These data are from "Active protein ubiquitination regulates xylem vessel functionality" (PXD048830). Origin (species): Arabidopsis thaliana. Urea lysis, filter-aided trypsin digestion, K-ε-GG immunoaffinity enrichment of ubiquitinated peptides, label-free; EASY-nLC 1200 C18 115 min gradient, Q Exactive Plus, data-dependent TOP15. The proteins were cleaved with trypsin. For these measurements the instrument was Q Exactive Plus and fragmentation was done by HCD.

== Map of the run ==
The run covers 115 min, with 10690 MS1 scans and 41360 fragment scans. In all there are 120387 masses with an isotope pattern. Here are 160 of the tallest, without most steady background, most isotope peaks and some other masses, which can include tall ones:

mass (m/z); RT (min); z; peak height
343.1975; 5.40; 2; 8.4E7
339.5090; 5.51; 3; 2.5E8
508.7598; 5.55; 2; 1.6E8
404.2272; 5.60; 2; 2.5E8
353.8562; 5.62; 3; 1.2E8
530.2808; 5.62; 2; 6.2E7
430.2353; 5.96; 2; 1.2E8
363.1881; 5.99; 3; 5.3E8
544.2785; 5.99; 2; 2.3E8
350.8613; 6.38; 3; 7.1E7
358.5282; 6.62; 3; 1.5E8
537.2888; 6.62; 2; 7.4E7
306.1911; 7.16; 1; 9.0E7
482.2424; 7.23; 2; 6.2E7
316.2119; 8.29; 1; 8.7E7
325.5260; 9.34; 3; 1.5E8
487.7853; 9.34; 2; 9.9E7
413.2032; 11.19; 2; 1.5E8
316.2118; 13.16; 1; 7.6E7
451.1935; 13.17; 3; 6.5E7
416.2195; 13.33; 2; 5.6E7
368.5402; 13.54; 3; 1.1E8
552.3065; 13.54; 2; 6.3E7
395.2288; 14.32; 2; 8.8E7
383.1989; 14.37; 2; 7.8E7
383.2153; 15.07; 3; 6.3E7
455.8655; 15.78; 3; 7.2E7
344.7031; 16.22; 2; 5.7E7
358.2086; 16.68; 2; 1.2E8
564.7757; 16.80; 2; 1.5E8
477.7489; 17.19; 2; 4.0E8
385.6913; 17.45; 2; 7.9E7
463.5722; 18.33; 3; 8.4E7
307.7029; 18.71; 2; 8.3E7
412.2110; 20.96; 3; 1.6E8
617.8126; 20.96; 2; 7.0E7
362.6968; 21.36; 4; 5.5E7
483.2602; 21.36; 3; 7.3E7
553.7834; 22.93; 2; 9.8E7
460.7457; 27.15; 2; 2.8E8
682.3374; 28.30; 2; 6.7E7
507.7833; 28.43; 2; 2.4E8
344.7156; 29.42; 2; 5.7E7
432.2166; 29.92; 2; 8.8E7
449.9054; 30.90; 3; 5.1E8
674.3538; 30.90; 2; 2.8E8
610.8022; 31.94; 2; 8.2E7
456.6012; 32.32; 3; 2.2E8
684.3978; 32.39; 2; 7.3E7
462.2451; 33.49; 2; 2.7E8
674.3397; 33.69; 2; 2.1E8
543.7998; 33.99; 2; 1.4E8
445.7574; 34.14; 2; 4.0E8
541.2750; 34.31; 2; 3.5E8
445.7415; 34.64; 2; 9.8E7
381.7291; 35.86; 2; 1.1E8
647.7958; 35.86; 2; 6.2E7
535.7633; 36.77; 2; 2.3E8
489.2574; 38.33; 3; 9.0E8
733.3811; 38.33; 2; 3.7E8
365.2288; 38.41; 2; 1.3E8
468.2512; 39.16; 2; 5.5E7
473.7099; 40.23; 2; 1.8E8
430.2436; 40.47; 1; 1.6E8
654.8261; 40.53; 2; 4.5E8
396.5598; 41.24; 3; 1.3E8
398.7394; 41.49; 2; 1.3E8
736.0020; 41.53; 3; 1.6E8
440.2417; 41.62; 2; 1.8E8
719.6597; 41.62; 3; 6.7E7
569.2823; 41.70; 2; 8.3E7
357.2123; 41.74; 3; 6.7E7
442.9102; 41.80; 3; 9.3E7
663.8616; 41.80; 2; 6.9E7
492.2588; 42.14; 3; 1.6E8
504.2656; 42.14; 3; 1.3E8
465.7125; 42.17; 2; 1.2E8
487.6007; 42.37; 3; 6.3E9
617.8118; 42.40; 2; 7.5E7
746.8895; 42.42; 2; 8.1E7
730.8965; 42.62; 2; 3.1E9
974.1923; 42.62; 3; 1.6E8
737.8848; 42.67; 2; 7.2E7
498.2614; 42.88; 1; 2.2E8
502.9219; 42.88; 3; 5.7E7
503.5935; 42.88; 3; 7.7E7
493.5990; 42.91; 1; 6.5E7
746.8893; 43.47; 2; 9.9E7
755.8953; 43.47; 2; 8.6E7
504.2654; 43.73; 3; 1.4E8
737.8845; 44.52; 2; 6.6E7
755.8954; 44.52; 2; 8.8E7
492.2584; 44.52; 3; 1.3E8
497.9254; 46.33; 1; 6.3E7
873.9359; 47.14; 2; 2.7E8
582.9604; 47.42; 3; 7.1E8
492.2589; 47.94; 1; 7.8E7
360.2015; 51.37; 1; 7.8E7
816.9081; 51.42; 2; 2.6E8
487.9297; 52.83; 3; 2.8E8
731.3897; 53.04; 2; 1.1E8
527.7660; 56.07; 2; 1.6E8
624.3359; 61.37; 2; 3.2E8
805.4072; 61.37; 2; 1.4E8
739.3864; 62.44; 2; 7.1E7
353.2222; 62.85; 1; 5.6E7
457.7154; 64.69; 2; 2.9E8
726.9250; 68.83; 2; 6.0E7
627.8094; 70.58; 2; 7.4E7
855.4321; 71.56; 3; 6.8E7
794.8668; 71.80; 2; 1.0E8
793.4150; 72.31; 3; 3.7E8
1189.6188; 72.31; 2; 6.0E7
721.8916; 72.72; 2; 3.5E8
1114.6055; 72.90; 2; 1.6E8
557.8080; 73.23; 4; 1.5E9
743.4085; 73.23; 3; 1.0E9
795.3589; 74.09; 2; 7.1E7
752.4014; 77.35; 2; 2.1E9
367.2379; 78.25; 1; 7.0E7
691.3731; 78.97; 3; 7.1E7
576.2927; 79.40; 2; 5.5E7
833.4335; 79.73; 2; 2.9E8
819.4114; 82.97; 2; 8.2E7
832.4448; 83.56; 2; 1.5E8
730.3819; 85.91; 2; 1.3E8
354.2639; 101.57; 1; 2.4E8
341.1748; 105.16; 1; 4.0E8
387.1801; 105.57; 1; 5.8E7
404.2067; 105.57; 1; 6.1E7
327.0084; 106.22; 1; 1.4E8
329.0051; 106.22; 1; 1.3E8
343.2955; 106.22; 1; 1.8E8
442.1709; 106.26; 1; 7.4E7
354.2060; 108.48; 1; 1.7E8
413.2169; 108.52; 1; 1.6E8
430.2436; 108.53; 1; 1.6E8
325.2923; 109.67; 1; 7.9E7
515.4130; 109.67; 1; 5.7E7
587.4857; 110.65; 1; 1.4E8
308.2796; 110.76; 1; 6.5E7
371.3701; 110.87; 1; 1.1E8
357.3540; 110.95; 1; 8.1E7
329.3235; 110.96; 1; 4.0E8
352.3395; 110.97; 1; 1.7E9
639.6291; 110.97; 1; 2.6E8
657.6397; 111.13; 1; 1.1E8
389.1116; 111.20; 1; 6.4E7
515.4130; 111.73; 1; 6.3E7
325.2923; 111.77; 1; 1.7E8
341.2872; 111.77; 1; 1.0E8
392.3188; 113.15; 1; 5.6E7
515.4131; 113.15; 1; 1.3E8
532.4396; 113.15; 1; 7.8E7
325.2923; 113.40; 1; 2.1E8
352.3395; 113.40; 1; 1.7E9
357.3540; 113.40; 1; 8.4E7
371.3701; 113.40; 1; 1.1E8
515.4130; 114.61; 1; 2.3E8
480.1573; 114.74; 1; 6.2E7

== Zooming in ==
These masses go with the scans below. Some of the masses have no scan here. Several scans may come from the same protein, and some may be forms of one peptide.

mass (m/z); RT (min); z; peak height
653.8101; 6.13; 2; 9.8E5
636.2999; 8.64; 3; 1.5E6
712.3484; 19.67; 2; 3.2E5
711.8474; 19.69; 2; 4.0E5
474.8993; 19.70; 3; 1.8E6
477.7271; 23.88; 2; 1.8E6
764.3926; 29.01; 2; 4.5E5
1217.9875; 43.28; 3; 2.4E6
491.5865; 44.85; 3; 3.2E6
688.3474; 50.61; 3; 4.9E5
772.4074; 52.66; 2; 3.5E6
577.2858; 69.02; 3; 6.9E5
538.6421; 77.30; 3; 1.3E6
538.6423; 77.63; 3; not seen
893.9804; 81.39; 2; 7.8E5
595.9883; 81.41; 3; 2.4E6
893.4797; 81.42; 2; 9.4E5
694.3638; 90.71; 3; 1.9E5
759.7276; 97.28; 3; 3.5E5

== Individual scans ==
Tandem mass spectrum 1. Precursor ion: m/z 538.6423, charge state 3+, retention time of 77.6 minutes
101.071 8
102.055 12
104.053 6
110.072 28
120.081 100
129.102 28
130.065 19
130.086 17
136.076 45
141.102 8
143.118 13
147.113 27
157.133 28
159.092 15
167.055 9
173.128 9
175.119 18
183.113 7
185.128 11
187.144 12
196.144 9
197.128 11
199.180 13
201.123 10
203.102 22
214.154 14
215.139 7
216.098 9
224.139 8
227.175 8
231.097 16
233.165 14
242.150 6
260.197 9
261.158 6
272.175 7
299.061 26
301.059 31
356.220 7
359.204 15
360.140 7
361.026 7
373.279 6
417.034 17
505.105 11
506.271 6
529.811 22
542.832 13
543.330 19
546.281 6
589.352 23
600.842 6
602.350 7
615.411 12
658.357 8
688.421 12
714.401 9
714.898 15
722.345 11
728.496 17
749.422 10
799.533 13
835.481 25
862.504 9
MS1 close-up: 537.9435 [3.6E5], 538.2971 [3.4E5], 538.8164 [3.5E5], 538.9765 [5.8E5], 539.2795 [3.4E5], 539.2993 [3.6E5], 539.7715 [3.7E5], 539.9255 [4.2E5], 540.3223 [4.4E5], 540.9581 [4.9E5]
Fragment matches: 147.113: y1 +K | 260.197: y2 +I | 373.279: y3 +L | 187.144: y3 2+ | 615.411: y5 +LE | 728.496: y6 +L | 799.533: y7 +A | 231.097: b2 +TE | 360.140: b3 +E | 129.102: y1-H2O | 130.086: y1-NH3 | 203.102: a2 | 102.055: immonium E
Best match: TEEVNK[+114.0429]ALLELIK, 99%

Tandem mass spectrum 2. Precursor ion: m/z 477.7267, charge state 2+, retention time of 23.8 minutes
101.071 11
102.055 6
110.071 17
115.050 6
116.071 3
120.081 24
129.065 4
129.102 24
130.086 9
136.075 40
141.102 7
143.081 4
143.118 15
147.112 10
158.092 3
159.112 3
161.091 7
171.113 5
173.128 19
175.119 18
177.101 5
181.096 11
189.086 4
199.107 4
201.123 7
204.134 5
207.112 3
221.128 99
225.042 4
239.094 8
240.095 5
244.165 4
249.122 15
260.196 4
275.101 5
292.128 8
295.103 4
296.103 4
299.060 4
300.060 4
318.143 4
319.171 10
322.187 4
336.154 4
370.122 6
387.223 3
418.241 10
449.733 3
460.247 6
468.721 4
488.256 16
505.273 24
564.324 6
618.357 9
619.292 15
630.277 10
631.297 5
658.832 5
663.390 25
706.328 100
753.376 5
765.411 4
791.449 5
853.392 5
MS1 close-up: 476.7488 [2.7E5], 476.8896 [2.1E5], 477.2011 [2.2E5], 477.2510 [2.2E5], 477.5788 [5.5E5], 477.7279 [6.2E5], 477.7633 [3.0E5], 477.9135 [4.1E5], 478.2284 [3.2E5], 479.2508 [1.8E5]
Fragment matches: 175.119: y1 +R | 488.256: y4 +NQA | 619.292: y5 +M | 706.328: y6 +S | 853.392: y7 +F | 249.122: b2 +TF | 336.154: b3 +S | 158.092: y1-NH3 | 318.143: b3-H2O | 221.128: a2 | 468.721: prec-H2O 2+ | 101.071: immonium Q | 120.081: immonium F
Best match: TFSMNQAR, 99%

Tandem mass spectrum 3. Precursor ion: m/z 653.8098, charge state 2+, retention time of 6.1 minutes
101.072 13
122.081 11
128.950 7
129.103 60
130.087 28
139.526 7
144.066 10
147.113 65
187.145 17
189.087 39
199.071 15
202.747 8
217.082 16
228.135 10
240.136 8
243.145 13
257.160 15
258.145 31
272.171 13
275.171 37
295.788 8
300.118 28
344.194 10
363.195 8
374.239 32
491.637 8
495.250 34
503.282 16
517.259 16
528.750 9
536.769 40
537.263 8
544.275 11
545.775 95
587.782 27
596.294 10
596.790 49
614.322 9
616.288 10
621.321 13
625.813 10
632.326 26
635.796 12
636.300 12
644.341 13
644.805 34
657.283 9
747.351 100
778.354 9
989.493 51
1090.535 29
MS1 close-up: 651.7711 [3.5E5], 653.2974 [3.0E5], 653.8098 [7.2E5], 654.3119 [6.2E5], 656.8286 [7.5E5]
Fragment matches: 147.113: y1 +K | 275.171: y2 +Q | 374.239: y3 +V | 503.282: y4 +E | 632.326: y5 +E | 747.351: y6 +D | 989.493: y7 +K[+114.0429] | 495.250: y7 2+ | 1090.535: y8 +T | 545.775: y8 2+ | 596.294: y9 2+ +T | 217.082: b2 +DT | 129.103: y1-H2O | 130.087: y1-NH3 | 257.160: y2-H2O | 258.145: y2-NH3 | 614.322: y5-H2O | 536.769: y8-H2O 2+ | 537.263: y8-NH3 2+ | 587.782: y9-NH3 2+ | 199.071: b2-H2O | 300.118: b3-H2O | 657.283: b5-H2O | 189.087: a2 | 644.805: prec-H2O 2+ | 228.135: int VQ | 344.194: int TK[+114.0429] | 101.072: immonium Q
Best match: DTTK[+114.0429]DEEVQK, 99%

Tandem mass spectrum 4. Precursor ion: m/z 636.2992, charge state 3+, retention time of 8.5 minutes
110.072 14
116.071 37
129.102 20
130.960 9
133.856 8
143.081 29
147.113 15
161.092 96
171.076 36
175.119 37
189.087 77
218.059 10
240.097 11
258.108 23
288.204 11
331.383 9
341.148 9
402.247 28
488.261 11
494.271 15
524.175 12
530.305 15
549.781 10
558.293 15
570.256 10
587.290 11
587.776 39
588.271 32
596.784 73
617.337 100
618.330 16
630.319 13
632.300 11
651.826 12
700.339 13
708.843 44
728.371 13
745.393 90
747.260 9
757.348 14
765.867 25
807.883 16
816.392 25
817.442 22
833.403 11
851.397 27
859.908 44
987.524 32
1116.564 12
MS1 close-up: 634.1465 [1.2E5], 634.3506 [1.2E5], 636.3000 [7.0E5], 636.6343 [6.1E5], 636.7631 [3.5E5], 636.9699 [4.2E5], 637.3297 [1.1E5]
Fragment matches: 175.119: y1 +R | 288.204: y2 +L | 402.247: y3 +N | 530.305: y4 +Q | 617.337: y5 +S | 745.393: y6 +Q | 987.524: y7 +K[+114.0429] | 494.271: y7 2+ | 558.293: y8 2+ +Q | 708.843: y11 2+ +GED | 765.867: y12 2+ +N | 816.392: y13 2+ +T | 859.908: y14 2+ +S | 189.087: b2 +TS | 728.371: y6-NH3 | 549.781: y8-NH3 2+ | 700.339: y11-NH3 2+ | 757.348: y12-NH3 2+ | 807.883: y13-NH3 2+ | 851.397: y14-NH3 2+ | 171.076: b2-H2O | 258.108: b3-H2O | 161.092: a2
Best match: TSSTNGEDQK[+114.0429]QSQNLR, 99%

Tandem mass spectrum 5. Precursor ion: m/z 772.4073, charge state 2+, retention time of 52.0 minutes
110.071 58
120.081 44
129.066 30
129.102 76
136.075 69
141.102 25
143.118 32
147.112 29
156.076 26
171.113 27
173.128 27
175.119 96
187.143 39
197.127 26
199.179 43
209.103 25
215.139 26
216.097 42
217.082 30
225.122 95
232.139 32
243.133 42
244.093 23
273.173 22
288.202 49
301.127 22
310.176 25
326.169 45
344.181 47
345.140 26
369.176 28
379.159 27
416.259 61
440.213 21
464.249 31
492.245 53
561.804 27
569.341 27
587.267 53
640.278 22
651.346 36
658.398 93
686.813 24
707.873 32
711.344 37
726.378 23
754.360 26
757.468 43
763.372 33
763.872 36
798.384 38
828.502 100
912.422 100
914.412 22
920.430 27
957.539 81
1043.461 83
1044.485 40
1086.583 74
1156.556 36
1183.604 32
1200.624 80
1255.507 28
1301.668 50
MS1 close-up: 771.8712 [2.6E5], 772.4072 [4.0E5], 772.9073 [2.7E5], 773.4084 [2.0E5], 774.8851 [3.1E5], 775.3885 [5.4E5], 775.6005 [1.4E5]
Fragment matches: 175.119: y1 +R | 288.202: y2 +L | 416.259: y3 +Q | 658.398: y4 +K[+114.0429] | 757.468: y5 +V | 828.502: y6 +A | 957.539: y7 +E | 1086.583: y8 +E | 1200.624: y9 +N | 1301.668: y10 +T | 651.346: y10 2+ | 707.873: y11 2+ +I | 243.133: b2 +[+42.0106]-SI | 344.181: b3 +T | 587.267: b5 +NE | 1183.604: y9-NH3 | 225.122: b2-H2O | 326.169: b3-H2O | 440.213: b4-H2O | 215.139: a2 | 216.097: int TN | 244.093: int NE | 345.140: int TNE
Best match: [+42.0106]-SITNEEAVK[+114.0429]QLR, 99%
Probably mixed in: GLSELMNSGNDIHR [z=2] - 171.113: b2 | 798.384: y7 | 912.422: y8 | 1043.461: y9 | 1156.556: y10

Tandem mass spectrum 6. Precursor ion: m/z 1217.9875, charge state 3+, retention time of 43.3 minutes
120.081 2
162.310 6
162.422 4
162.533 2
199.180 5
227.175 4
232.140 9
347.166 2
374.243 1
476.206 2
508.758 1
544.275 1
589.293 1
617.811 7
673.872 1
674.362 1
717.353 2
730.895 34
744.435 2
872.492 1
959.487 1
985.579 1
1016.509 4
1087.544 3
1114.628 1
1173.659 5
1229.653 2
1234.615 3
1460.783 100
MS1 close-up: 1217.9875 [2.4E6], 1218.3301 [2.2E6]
Fragment matches: 1460.783: y25 2+ | 227.175: b2 +IL | 1114.628: b21 2+ | 199.180: a2
Best match: ILDMSGLKLSALSQIKLMTAITTIDDLNYPEK[+114.0429] with an M+2 precursor, 35%; or ILDMSGLK[+114.0429]LSALSQIKLMTAITTIDDLNYPEK with an M+2 precursor, 10%
Same sequence; the site is what is uncertain.

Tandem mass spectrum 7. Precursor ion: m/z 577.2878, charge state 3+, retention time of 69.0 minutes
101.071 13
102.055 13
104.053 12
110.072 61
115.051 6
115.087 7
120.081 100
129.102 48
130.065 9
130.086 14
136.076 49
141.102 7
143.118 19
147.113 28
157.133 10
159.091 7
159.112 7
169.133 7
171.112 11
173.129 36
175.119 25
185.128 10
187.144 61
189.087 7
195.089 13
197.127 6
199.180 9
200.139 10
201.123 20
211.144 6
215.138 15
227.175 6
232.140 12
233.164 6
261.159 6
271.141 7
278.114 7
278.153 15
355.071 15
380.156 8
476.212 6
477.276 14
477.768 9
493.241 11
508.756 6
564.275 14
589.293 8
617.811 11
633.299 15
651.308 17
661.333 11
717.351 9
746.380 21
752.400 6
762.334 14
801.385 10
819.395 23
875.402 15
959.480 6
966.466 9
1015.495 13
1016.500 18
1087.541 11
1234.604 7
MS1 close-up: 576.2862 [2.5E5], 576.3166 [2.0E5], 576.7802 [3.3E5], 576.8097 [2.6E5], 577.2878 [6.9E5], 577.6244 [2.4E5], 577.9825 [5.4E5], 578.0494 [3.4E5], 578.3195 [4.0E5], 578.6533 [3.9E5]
Fragment matches: 175.119: y1 +R | 661.333: y4 +EK[+114.0429]D | 819.395: y6 +GT | 966.466: y7 +F | 380.156: b3 +[+42.0106]-AEH | 493.241: b4 +L | 564.275: b5 +A | 651.308: b6 +S | 801.385: y6-H2O | 633.299: b6-H2O | 746.380: b7-H2O | 102.055: immonium E | 110.072: immonium H | 120.081: immonium F
Best match: [+42.0106]-AEHLASIFGTEK[+114.0429]DR, 99%

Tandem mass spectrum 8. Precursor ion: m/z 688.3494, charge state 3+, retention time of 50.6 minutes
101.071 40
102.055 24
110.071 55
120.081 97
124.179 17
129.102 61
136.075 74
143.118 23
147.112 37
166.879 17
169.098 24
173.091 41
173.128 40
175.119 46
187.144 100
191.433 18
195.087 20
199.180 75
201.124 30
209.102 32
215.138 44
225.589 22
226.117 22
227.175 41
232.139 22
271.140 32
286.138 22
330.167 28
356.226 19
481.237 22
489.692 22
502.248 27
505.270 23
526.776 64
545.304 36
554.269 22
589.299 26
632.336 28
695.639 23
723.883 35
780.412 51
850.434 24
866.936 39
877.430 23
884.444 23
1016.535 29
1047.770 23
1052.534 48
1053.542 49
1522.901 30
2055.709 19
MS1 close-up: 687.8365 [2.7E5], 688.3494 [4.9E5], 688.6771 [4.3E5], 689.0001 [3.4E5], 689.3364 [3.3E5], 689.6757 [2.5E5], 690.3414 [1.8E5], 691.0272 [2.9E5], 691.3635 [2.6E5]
Fragment matches: nothing assigned
Best match: unidentified

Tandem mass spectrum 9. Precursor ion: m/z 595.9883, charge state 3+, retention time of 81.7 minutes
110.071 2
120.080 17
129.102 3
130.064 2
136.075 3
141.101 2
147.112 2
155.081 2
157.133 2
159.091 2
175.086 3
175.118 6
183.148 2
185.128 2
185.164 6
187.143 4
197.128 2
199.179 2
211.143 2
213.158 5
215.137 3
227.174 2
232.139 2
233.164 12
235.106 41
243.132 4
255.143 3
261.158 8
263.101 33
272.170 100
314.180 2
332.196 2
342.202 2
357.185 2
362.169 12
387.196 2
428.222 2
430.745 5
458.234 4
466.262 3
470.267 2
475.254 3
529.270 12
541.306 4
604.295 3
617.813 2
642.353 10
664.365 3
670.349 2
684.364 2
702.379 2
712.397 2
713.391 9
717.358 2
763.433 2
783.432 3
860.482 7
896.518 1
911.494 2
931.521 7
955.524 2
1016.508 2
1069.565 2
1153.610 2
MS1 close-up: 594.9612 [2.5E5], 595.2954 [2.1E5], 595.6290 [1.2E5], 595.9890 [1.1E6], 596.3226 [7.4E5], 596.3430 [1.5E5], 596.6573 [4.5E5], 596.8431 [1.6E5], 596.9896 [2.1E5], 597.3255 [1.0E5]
Fragment matches: 175.118: y1 +R | 272.170: y2 +P | 387.196: y3 +D | 458.234: y4 +A | 529.270: y5 +A | 642.353: y6 +L | 713.391: y7 +A | 955.524: y8 +K[+114.0429] | 1069.565: y9 +N | 263.101: b2 +DF | 362.169: b3 +V | 475.254: b4 +L | 604.295: b5 +E | 255.143: y2-NH3 | 235.106: a2 | 157.133: int AL-CO | 185.128: int AL | 185.164: int VL-CO | 213.158: int VL | 215.137: int LE-CO | 243.132: int LE | 314.180: int K[+114.0429]A | 342.202: int VLE | 357.185: int NK[+114.0429] | 428.222: int NK[+114.0429]A | 470.267: int LNK[+114.0429] | 541.306: int LNK[+114.0429]A | 120.080: immonium F
Best match: DFVLELNK[+114.0429]ALAADPR, 99%

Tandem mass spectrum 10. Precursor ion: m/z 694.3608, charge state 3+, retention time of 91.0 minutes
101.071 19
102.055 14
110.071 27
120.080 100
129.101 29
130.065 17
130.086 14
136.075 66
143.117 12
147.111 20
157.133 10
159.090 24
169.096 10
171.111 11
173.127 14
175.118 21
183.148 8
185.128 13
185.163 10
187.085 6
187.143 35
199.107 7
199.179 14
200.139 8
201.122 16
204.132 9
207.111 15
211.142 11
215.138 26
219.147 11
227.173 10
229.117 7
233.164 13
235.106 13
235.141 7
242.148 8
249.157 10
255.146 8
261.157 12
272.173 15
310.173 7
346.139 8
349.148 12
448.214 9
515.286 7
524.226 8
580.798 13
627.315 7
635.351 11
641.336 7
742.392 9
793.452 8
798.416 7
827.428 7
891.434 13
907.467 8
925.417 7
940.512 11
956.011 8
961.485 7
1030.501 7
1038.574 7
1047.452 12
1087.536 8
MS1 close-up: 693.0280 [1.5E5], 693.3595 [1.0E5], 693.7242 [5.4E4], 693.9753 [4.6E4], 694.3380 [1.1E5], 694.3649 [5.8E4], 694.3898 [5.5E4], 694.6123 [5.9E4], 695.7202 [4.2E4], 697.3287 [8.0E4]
Fragment matches: nothing assigned
Best match: none found

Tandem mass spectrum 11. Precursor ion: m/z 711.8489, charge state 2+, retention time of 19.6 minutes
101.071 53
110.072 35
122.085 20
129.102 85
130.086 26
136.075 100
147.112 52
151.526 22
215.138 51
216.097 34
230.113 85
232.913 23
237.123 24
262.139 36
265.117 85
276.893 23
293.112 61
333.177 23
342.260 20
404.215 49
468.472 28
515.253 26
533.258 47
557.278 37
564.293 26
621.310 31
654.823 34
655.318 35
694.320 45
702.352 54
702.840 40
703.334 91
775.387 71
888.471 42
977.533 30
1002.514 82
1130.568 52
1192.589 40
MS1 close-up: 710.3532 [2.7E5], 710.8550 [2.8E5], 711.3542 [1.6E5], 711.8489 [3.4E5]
Fragment matches: 147.112: y1 +K | 262.139: y2 +D | 333.177: y3 +A | 404.215: y4 +A | 533.258: y5 +E | 775.387: y6 +K[+114.0429] | 888.471: y7 +L | 1002.514: y8 +N | 1130.568: y9 +Q | 293.112: b2 +YE | 129.102: y1-H2O | 130.086: y1-NH3 | 515.253: y5-H2O | 557.278: y9-NH3 2+ | 621.310: y10-H2O 2+ | 265.117: a2 | 702.840: prec-H2O 2+ | 703.334: prec-NH3 2+ | 101.071: immonium Q | 136.075: immonium Y
Best match: YEQNLK[+114.0429]EAADK, 99%

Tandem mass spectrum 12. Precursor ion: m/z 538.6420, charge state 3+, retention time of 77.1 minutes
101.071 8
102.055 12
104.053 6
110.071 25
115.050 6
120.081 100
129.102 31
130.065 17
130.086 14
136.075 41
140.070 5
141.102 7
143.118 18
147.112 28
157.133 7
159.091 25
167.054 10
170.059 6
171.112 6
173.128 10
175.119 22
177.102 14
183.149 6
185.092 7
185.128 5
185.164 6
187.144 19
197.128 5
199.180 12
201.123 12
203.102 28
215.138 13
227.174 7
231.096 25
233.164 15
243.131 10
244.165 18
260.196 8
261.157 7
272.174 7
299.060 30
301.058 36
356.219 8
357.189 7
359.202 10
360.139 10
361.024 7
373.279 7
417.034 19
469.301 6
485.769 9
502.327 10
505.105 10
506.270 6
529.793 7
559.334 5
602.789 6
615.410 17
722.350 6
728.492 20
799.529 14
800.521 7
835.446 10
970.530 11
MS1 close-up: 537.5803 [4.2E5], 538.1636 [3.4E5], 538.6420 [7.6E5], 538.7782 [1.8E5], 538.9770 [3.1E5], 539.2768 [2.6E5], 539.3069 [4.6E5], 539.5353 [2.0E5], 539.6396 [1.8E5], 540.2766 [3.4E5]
Same precursor as scan 1. The peaks in common include that scan's b3, y1, y2, y3, y3 2+, y5, y6 and y7.
Fragment matches: 147.112: y1 +K | 260.196: y2 +I | 373.279: y3 +L | 187.144: y3 2+ | 502.327: y4 +E | 615.410: y5 +L | 728.492: y6 +L | 799.529: y7 +A | 231.096: b2 +TE | 360.139: b3 +E | 129.102: y1-H2O | 130.086: y1-NH3 | 203.102: a2 | 356.219: int LLE | 469.301: int LLEL | 102.055: immonium E
Best match: TEEVNK[+114.0429]ALLELIK, 99%

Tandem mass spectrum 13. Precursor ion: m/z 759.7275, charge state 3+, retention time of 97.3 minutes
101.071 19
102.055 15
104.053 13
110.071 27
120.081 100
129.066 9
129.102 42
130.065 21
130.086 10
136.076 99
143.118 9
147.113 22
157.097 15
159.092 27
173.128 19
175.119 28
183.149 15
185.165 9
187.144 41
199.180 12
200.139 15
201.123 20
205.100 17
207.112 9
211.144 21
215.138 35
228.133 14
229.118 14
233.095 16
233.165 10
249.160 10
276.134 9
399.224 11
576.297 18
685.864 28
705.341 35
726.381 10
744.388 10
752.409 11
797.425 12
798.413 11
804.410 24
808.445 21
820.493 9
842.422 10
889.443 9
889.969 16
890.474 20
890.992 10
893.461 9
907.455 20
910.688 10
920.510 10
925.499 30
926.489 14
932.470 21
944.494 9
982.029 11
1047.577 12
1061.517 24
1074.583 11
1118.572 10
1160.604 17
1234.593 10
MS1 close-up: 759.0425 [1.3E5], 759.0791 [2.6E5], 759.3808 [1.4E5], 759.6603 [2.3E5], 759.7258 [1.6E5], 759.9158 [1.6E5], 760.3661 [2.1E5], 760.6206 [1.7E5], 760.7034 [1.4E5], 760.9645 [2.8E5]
Fragment matches: 147.113: y1 +K | 576.297: y6 | 705.341: y7 +E | 804.410: y8 +V | 932.470: y9 +Q | 1061.517: y10 +E | 685.864: y13 2+ +PLV | 233.095: b2 +TM | 744.388: b7 | 907.455: b8 +Y | 129.102: y1-H2O | 130.086: y1-NH3 | 200.139: y2-H2O | 201.123: y2-NH3 | 726.381: b7-H2O | 889.443: b8-H2O | 205.100: a2 | 399.224: int LGEV | 101.071: immonium Q | 102.055: immonium E | 104.053: immonium M | 136.076: immonium Y
Best match: TMLGEVLYPLVEQVEAESAAK, 90%

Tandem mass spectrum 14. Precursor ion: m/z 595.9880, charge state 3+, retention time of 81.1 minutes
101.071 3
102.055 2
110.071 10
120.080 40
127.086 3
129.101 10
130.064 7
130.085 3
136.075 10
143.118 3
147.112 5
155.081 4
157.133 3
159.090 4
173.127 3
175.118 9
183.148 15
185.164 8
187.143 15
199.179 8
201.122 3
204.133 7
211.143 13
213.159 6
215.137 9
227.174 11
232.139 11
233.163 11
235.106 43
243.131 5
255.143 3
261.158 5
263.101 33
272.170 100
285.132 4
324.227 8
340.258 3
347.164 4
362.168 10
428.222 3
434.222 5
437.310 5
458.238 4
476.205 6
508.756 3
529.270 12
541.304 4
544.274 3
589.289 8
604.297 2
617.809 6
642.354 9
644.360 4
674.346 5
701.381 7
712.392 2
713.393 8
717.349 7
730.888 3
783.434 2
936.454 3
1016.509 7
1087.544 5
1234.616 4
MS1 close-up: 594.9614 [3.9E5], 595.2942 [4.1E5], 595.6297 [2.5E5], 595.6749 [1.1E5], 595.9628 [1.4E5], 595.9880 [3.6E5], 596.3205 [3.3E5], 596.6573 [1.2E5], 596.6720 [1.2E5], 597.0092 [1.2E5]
The same precursor as scan 9. The peaks in common include that scan's b3, b5, y1, y2, y4, y5, y6 and y7.
Fragment matches: 175.118: y1 +R | 272.170: y2 +P | 458.238: y4 +AD | 529.270: y5 +A | 642.354: y6 +L | 713.393: y7 +A | 263.101: b2 +DF | 362.168: b3 +V | 604.297: b5 +LE | 255.143: y2-NH3 | 235.106: a2 | 185.164: int VL-CO | 213.159: int VL | 215.137: int LE-CO | 243.131: int LE | 428.222: int NK[+114.0429]A | 541.304: int LNK[+114.0429]A | 102.055: immonium E | 120.080: immonium F
Best match: DFVLELNK[+114.0429]ALAADPR, 99%

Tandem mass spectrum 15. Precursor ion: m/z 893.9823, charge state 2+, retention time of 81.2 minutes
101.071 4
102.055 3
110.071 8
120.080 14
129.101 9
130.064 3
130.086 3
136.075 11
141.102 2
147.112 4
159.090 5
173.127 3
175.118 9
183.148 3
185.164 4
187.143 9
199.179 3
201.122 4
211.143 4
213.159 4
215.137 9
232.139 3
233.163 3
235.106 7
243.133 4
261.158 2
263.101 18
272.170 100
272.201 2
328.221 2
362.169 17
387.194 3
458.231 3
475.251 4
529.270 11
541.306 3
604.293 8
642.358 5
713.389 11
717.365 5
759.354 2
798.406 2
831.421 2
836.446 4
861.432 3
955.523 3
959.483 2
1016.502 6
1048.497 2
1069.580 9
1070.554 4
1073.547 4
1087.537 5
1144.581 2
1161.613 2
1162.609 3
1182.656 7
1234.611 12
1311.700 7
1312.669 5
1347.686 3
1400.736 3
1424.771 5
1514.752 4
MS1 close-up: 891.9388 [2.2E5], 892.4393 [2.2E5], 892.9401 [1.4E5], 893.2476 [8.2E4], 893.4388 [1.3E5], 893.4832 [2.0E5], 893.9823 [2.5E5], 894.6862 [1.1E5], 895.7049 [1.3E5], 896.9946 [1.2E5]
Fragment matches: 175.118: y1 +R | 272.170: y2 +P | 387.194: y3 +D | 458.231: y4 +A | 529.270: y5 +A | 642.358: y6 +L | 713.389: y7 +A | 955.523: y8 +K[+114.0429] | 1069.580: y9 +N | 1182.656: y10 +L | 1311.700: y11 +E | 1424.771: y12 +L | 263.101: b2 +DF | 362.169: b3 +V | 475.251: b4 +L | 604.293: b5 +E | 717.365: b6 +L | 831.421: b7 +N | 1073.547: b8 +K[+114.0429] | 1144.581: b9 +A | 1514.752: b13 | 235.106: a2 | 185.164: int VL-CO | 213.159: int VL | 215.137: int LE-CO | 243.133: int LE | 541.306: int LNK[+114.0429]A | 102.055: immonium E | 120.080: immonium F
Best match: DFVLELNK[+114.0429]ALAADPR with an M+1 precursor, 99%

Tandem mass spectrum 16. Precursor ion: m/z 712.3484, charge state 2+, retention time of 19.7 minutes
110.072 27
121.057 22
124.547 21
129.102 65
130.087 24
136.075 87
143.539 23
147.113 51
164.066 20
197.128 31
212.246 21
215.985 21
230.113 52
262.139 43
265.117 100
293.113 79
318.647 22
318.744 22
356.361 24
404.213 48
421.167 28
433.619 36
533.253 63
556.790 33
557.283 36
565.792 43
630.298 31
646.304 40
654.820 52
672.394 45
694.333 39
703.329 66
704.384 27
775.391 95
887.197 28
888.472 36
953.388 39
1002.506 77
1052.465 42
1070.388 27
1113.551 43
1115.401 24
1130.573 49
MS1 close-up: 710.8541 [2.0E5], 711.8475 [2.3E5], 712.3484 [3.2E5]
Fragment matches: 147.113: y1 +K | 262.139: y2 +D | 404.213: y4 +AA | 533.253: y5 +E | 775.391: y6 +K[+114.0429] | 888.472: y7 +L | 1002.506: y8 +N | 1130.573: y9 +Q | 565.792: y9 2+ | 293.113: b2 +YE | 421.167: b3 +Q | 129.102: y1-H2O | 130.087: y1-NH3 | 1113.551: y9-NH3 | 556.790: y9-H2O 2+ | 557.283: y9-NH3 2+ | 265.117: a2 | 703.329: prec-NH3 2+ | 136.075: immonium Y
Best match: YEQNLK[+114.0429]EAADK with an M+1 precursor, 99%

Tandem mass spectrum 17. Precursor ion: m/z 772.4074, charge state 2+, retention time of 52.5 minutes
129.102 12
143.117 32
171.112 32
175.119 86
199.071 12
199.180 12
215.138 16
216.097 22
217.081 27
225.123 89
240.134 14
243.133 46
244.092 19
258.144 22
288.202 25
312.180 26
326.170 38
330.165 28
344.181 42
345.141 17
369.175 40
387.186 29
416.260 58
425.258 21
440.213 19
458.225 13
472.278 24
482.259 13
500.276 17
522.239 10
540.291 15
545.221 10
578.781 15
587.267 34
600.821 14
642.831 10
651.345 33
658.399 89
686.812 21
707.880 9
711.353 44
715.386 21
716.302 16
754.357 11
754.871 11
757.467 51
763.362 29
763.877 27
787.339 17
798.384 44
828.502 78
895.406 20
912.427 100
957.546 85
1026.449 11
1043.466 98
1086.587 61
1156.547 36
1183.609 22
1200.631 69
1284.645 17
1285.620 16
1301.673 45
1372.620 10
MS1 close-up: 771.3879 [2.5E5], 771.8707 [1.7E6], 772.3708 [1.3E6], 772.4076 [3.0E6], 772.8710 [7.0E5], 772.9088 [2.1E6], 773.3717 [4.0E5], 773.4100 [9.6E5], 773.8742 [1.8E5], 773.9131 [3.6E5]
The same precursor as scan 5. The peaks in common include scan 5's y5, y6, y7, y8, y9, y10, y10 2+ and y11 2+.
Fragment matches: 175.119: y1 +R | 288.202: y2 +L | 416.260: y3 +Q | 658.399: y4 +K[+114.0429] | 757.467: y5 +V | 828.502: y6 +A | 957.546: y7 +E | 1086.587: y8 +E | 1200.631: y9 +N | 600.821: y9 2+ | 1301.673: y10 +T | 651.345: y10 2+ | 707.880: y11 2+ +I | 243.133: b2 +[+42.0106]-SI | 344.181: b3 +T | 458.225: b4 +N | 587.267: b5 +E | 716.302: b6 +E | 787.339: b7 +A | 1183.609: y9-NH3 | 1284.645: y10-NH3 | 642.831: y10-NH3 2+ | 225.123: b2-H2O | 326.170: b3-H2O | 440.213: b4-H2O | 215.138: a2 | 216.097: int TN | 244.092: int NE | 345.141: int TNE
Best match: [+42.0106]-SITNEEAVK[+114.0429]QLR, 99%
Probably mixed in: GLSELMNSGNDIHR [z=2] - 171.112: b2 | 258.144: b3 | 312.180: y2 | 387.186: b4 | 425.258: y3 | 540.291: y4 | 711.353: y6 | 798.384: y7 | 912.427: y8 | 1043.466: y9 | 1156.547: y10 | 1372.620: y12

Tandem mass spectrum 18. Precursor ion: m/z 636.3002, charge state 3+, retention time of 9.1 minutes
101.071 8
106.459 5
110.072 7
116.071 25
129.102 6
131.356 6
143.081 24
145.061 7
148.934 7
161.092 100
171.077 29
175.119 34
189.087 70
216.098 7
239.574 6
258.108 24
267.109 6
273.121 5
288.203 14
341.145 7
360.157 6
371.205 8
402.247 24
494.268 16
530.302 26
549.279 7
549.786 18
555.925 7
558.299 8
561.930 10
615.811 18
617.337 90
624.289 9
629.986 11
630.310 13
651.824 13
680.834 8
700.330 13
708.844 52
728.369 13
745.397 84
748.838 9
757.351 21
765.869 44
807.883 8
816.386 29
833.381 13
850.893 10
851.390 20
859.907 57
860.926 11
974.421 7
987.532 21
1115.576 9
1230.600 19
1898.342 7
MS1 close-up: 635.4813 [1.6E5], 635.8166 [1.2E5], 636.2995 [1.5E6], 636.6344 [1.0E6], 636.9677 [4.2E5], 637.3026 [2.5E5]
Same precursor as scan 4. Shared peaks include scan 4's y6, y7, y7 2+, y8 2+, y11 2+, y12 2+, y13 2+ and y14 2+.
Fragment matches: 175.119: y1 +R | 288.203: y2 +L | 402.247: y3 +N | 530.302: y4 +Q | 617.337: y5 +S | 745.397: y6 +Q | 987.532: y7 +K[+114.0429] | 494.268: y7 2+ | 1115.576: y8 +Q | 558.299: y8 2+ | 615.811: y9 2+ +D | 708.844: y11 2+ +GE | 765.869: y12 2+ +N | 816.386: y13 2+ +T | 859.907: y14 2+ +S | 189.087: b2 +TS | 728.369: y6-NH3 | 549.786: y8-NH3 2+ | 700.330: y11-NH3 2+ | 757.351: y12-NH3 2+ | 807.883: y13-NH3 2+ | 850.893: y14-H2O 2+ | 851.390: y14-NH3 2+ | 171.077: b2-H2O | 258.108: b3-H2O | 161.092: a2 | 216.098: int TN | 273.121: int TNG | 371.205: int QK[+114.0429] | 101.071: immonium Q
Best match: TSSTNGEDQK[+114.0429]QSQNLR, 99%

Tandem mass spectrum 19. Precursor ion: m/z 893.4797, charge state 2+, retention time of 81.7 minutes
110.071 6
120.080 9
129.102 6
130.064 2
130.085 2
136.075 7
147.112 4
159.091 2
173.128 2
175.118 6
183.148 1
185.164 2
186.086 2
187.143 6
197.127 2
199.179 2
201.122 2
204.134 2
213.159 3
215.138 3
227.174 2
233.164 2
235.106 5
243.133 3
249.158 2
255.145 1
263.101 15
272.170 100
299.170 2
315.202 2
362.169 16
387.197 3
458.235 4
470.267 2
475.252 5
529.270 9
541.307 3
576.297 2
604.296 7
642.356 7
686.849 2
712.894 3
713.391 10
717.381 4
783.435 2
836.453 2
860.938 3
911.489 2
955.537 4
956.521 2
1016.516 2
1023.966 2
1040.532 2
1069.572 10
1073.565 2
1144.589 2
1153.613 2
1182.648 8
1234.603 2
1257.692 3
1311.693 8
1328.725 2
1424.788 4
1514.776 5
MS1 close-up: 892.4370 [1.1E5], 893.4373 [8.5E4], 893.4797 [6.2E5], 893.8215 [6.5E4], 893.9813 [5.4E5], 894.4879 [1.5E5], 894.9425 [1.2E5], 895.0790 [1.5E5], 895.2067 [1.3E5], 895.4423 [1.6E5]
The same neutral mass as scan 9, at another charge and at about the same time. Shared peaks include that scan's y2, y3, y4, y5, y6, y7, y8 and y9.
Fragment matches: 175.118: y1 +R | 272.170: y2 +P | 387.197: y3 +D | 458.235: y4 +A | 529.270: y5 +A | 642.356: y6 +L | 713.391: y7 +A | 955.537: y8 +K[+114.0429] | 1069.572: y9 +N | 1182.648: y10 +L | 1311.693: y11 +E | 1424.788: y12 +L | 712.894: y12 2+ | 263.101: b2 +DF | 362.169: b3 +V | 475.252: b4 +L | 604.296: b5 +E | 717.381: b6 +L | 1073.565: b8 +NK[+114.0429] | 1144.589: b9 +A | 1257.692: b10 +L | 1328.725: b11 +A | 1514.776: b13 +AD | 255.145: y2-NH3 | 235.106: a2 | 576.297: a5 | 185.164: int VL-CO | 213.159: int VL | 215.138: int LE-CO | 243.133: int LE | 470.267: int LNK[+114.0429] | 541.307: int LNK[+114.0429]A | 120.080: immonium F
Best match: DFVLELNK[+114.0429]ALAADPR, 99%

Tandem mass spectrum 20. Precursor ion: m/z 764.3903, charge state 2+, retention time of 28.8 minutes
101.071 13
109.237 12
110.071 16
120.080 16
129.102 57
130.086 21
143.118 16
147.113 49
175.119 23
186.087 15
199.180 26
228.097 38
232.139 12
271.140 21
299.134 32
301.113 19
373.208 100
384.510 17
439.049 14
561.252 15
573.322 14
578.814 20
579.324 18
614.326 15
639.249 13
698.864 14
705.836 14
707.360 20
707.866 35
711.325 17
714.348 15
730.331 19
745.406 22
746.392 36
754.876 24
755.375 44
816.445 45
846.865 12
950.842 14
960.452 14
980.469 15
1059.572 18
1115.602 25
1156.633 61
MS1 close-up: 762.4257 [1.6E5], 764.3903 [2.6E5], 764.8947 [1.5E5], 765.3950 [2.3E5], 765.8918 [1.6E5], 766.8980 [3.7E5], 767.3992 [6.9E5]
Fragment matches: 147.113: y1 +K | 373.208: y3 +PE | 573.322: y5 +SL | 745.406: y7 +AT | 816.445: y8 +A | 1115.602: y10 +GK[+114.0429] | 707.866: y13 2+ +NAN | 228.097: b2 +[+42.0106]-AN | 299.134: b3 +A | 129.102: y1-H2O | 130.086: y1-NH3 | 698.864: y13-H2O 2+ | 271.140: a3 | 186.087: int NA
Best match: [+42.0106]-ANANGK[+114.0429]AATSLPEK, 99%

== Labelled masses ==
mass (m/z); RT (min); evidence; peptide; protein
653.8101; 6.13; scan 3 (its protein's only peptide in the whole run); DTTK[+114.0429]DEEVQK; HXK1 (rests on one peptide)
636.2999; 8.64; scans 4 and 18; TSSTNGEDQK[+114.0429]QSQNLR; CCOAOMT1
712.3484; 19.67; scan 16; YEQNLK[+114.0429]EAADK with an M+1 precursor; PAB2
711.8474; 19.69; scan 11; YEQNLK[+114.0429]EAADK; PAB2
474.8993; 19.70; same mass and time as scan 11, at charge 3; YEQNLK[+114.0429]EAADK; PAB2
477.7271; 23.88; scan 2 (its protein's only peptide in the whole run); TFSMNQAR; SKU5 (rests on one peptide)
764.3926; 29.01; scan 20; [+42.0106]-ANANGK[+114.0429]AATSLPEK; PHS2
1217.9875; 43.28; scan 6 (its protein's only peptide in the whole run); ILDMSGLKLSALSQIKLMTAITTIDDLNYPEK[+114.0429] with an M+2 precursor (only a guess); F14J16.8 (Q9LG29), if the peptide is right (rests on one peptide)
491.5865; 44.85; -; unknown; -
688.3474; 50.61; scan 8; unknown; -
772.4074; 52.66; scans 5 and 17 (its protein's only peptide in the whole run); [+42.0106]-SITNEEAVK[+114.0429]QLR; F14J16.8 (Q9LG29) (rests on one peptide)
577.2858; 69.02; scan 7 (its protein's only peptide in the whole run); [+42.0106]-AEHLASIFGTEK[+114.0429]DR; U2AF35A (or a close relative) (rests on one peptide)
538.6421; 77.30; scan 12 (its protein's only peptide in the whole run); TEEVNK[+114.0429]ALLELIK; MNB8.11 (rests on one peptide)
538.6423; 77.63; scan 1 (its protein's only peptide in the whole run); TEEVNK[+114.0429]ALLELIK; MNB8.11 (rests on one peptide)
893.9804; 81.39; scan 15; DFVLELNK[+114.0429]ALAADPR with an M+1 precursor; CCOAOMT1
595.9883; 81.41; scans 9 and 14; DFVLELNK[+114.0429]ALAADPR; CCOAOMT1
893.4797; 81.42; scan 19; DFVLELNK[+114.0429]ALAADPR; CCOAOMT1
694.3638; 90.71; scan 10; unknown; -
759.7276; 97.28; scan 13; TMLGEVLYPLVEQVEAESAAK; PAB2

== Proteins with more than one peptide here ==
- Scans 4, 9, 14, 15, 18 and 19: 2 peptides of Caffeoyl-CoA O-methyltransferase 1 (CCOAOMT1, O49499). These scans cover residues 11-26 and 226-240 of its 259 residues.
- Scans 11, 13 and 16: 2 peptides of Polyadenylate-binding protein 2 (PAB2, P42731). These scans cover residues 304-314 and 557-577 of its 629 residues.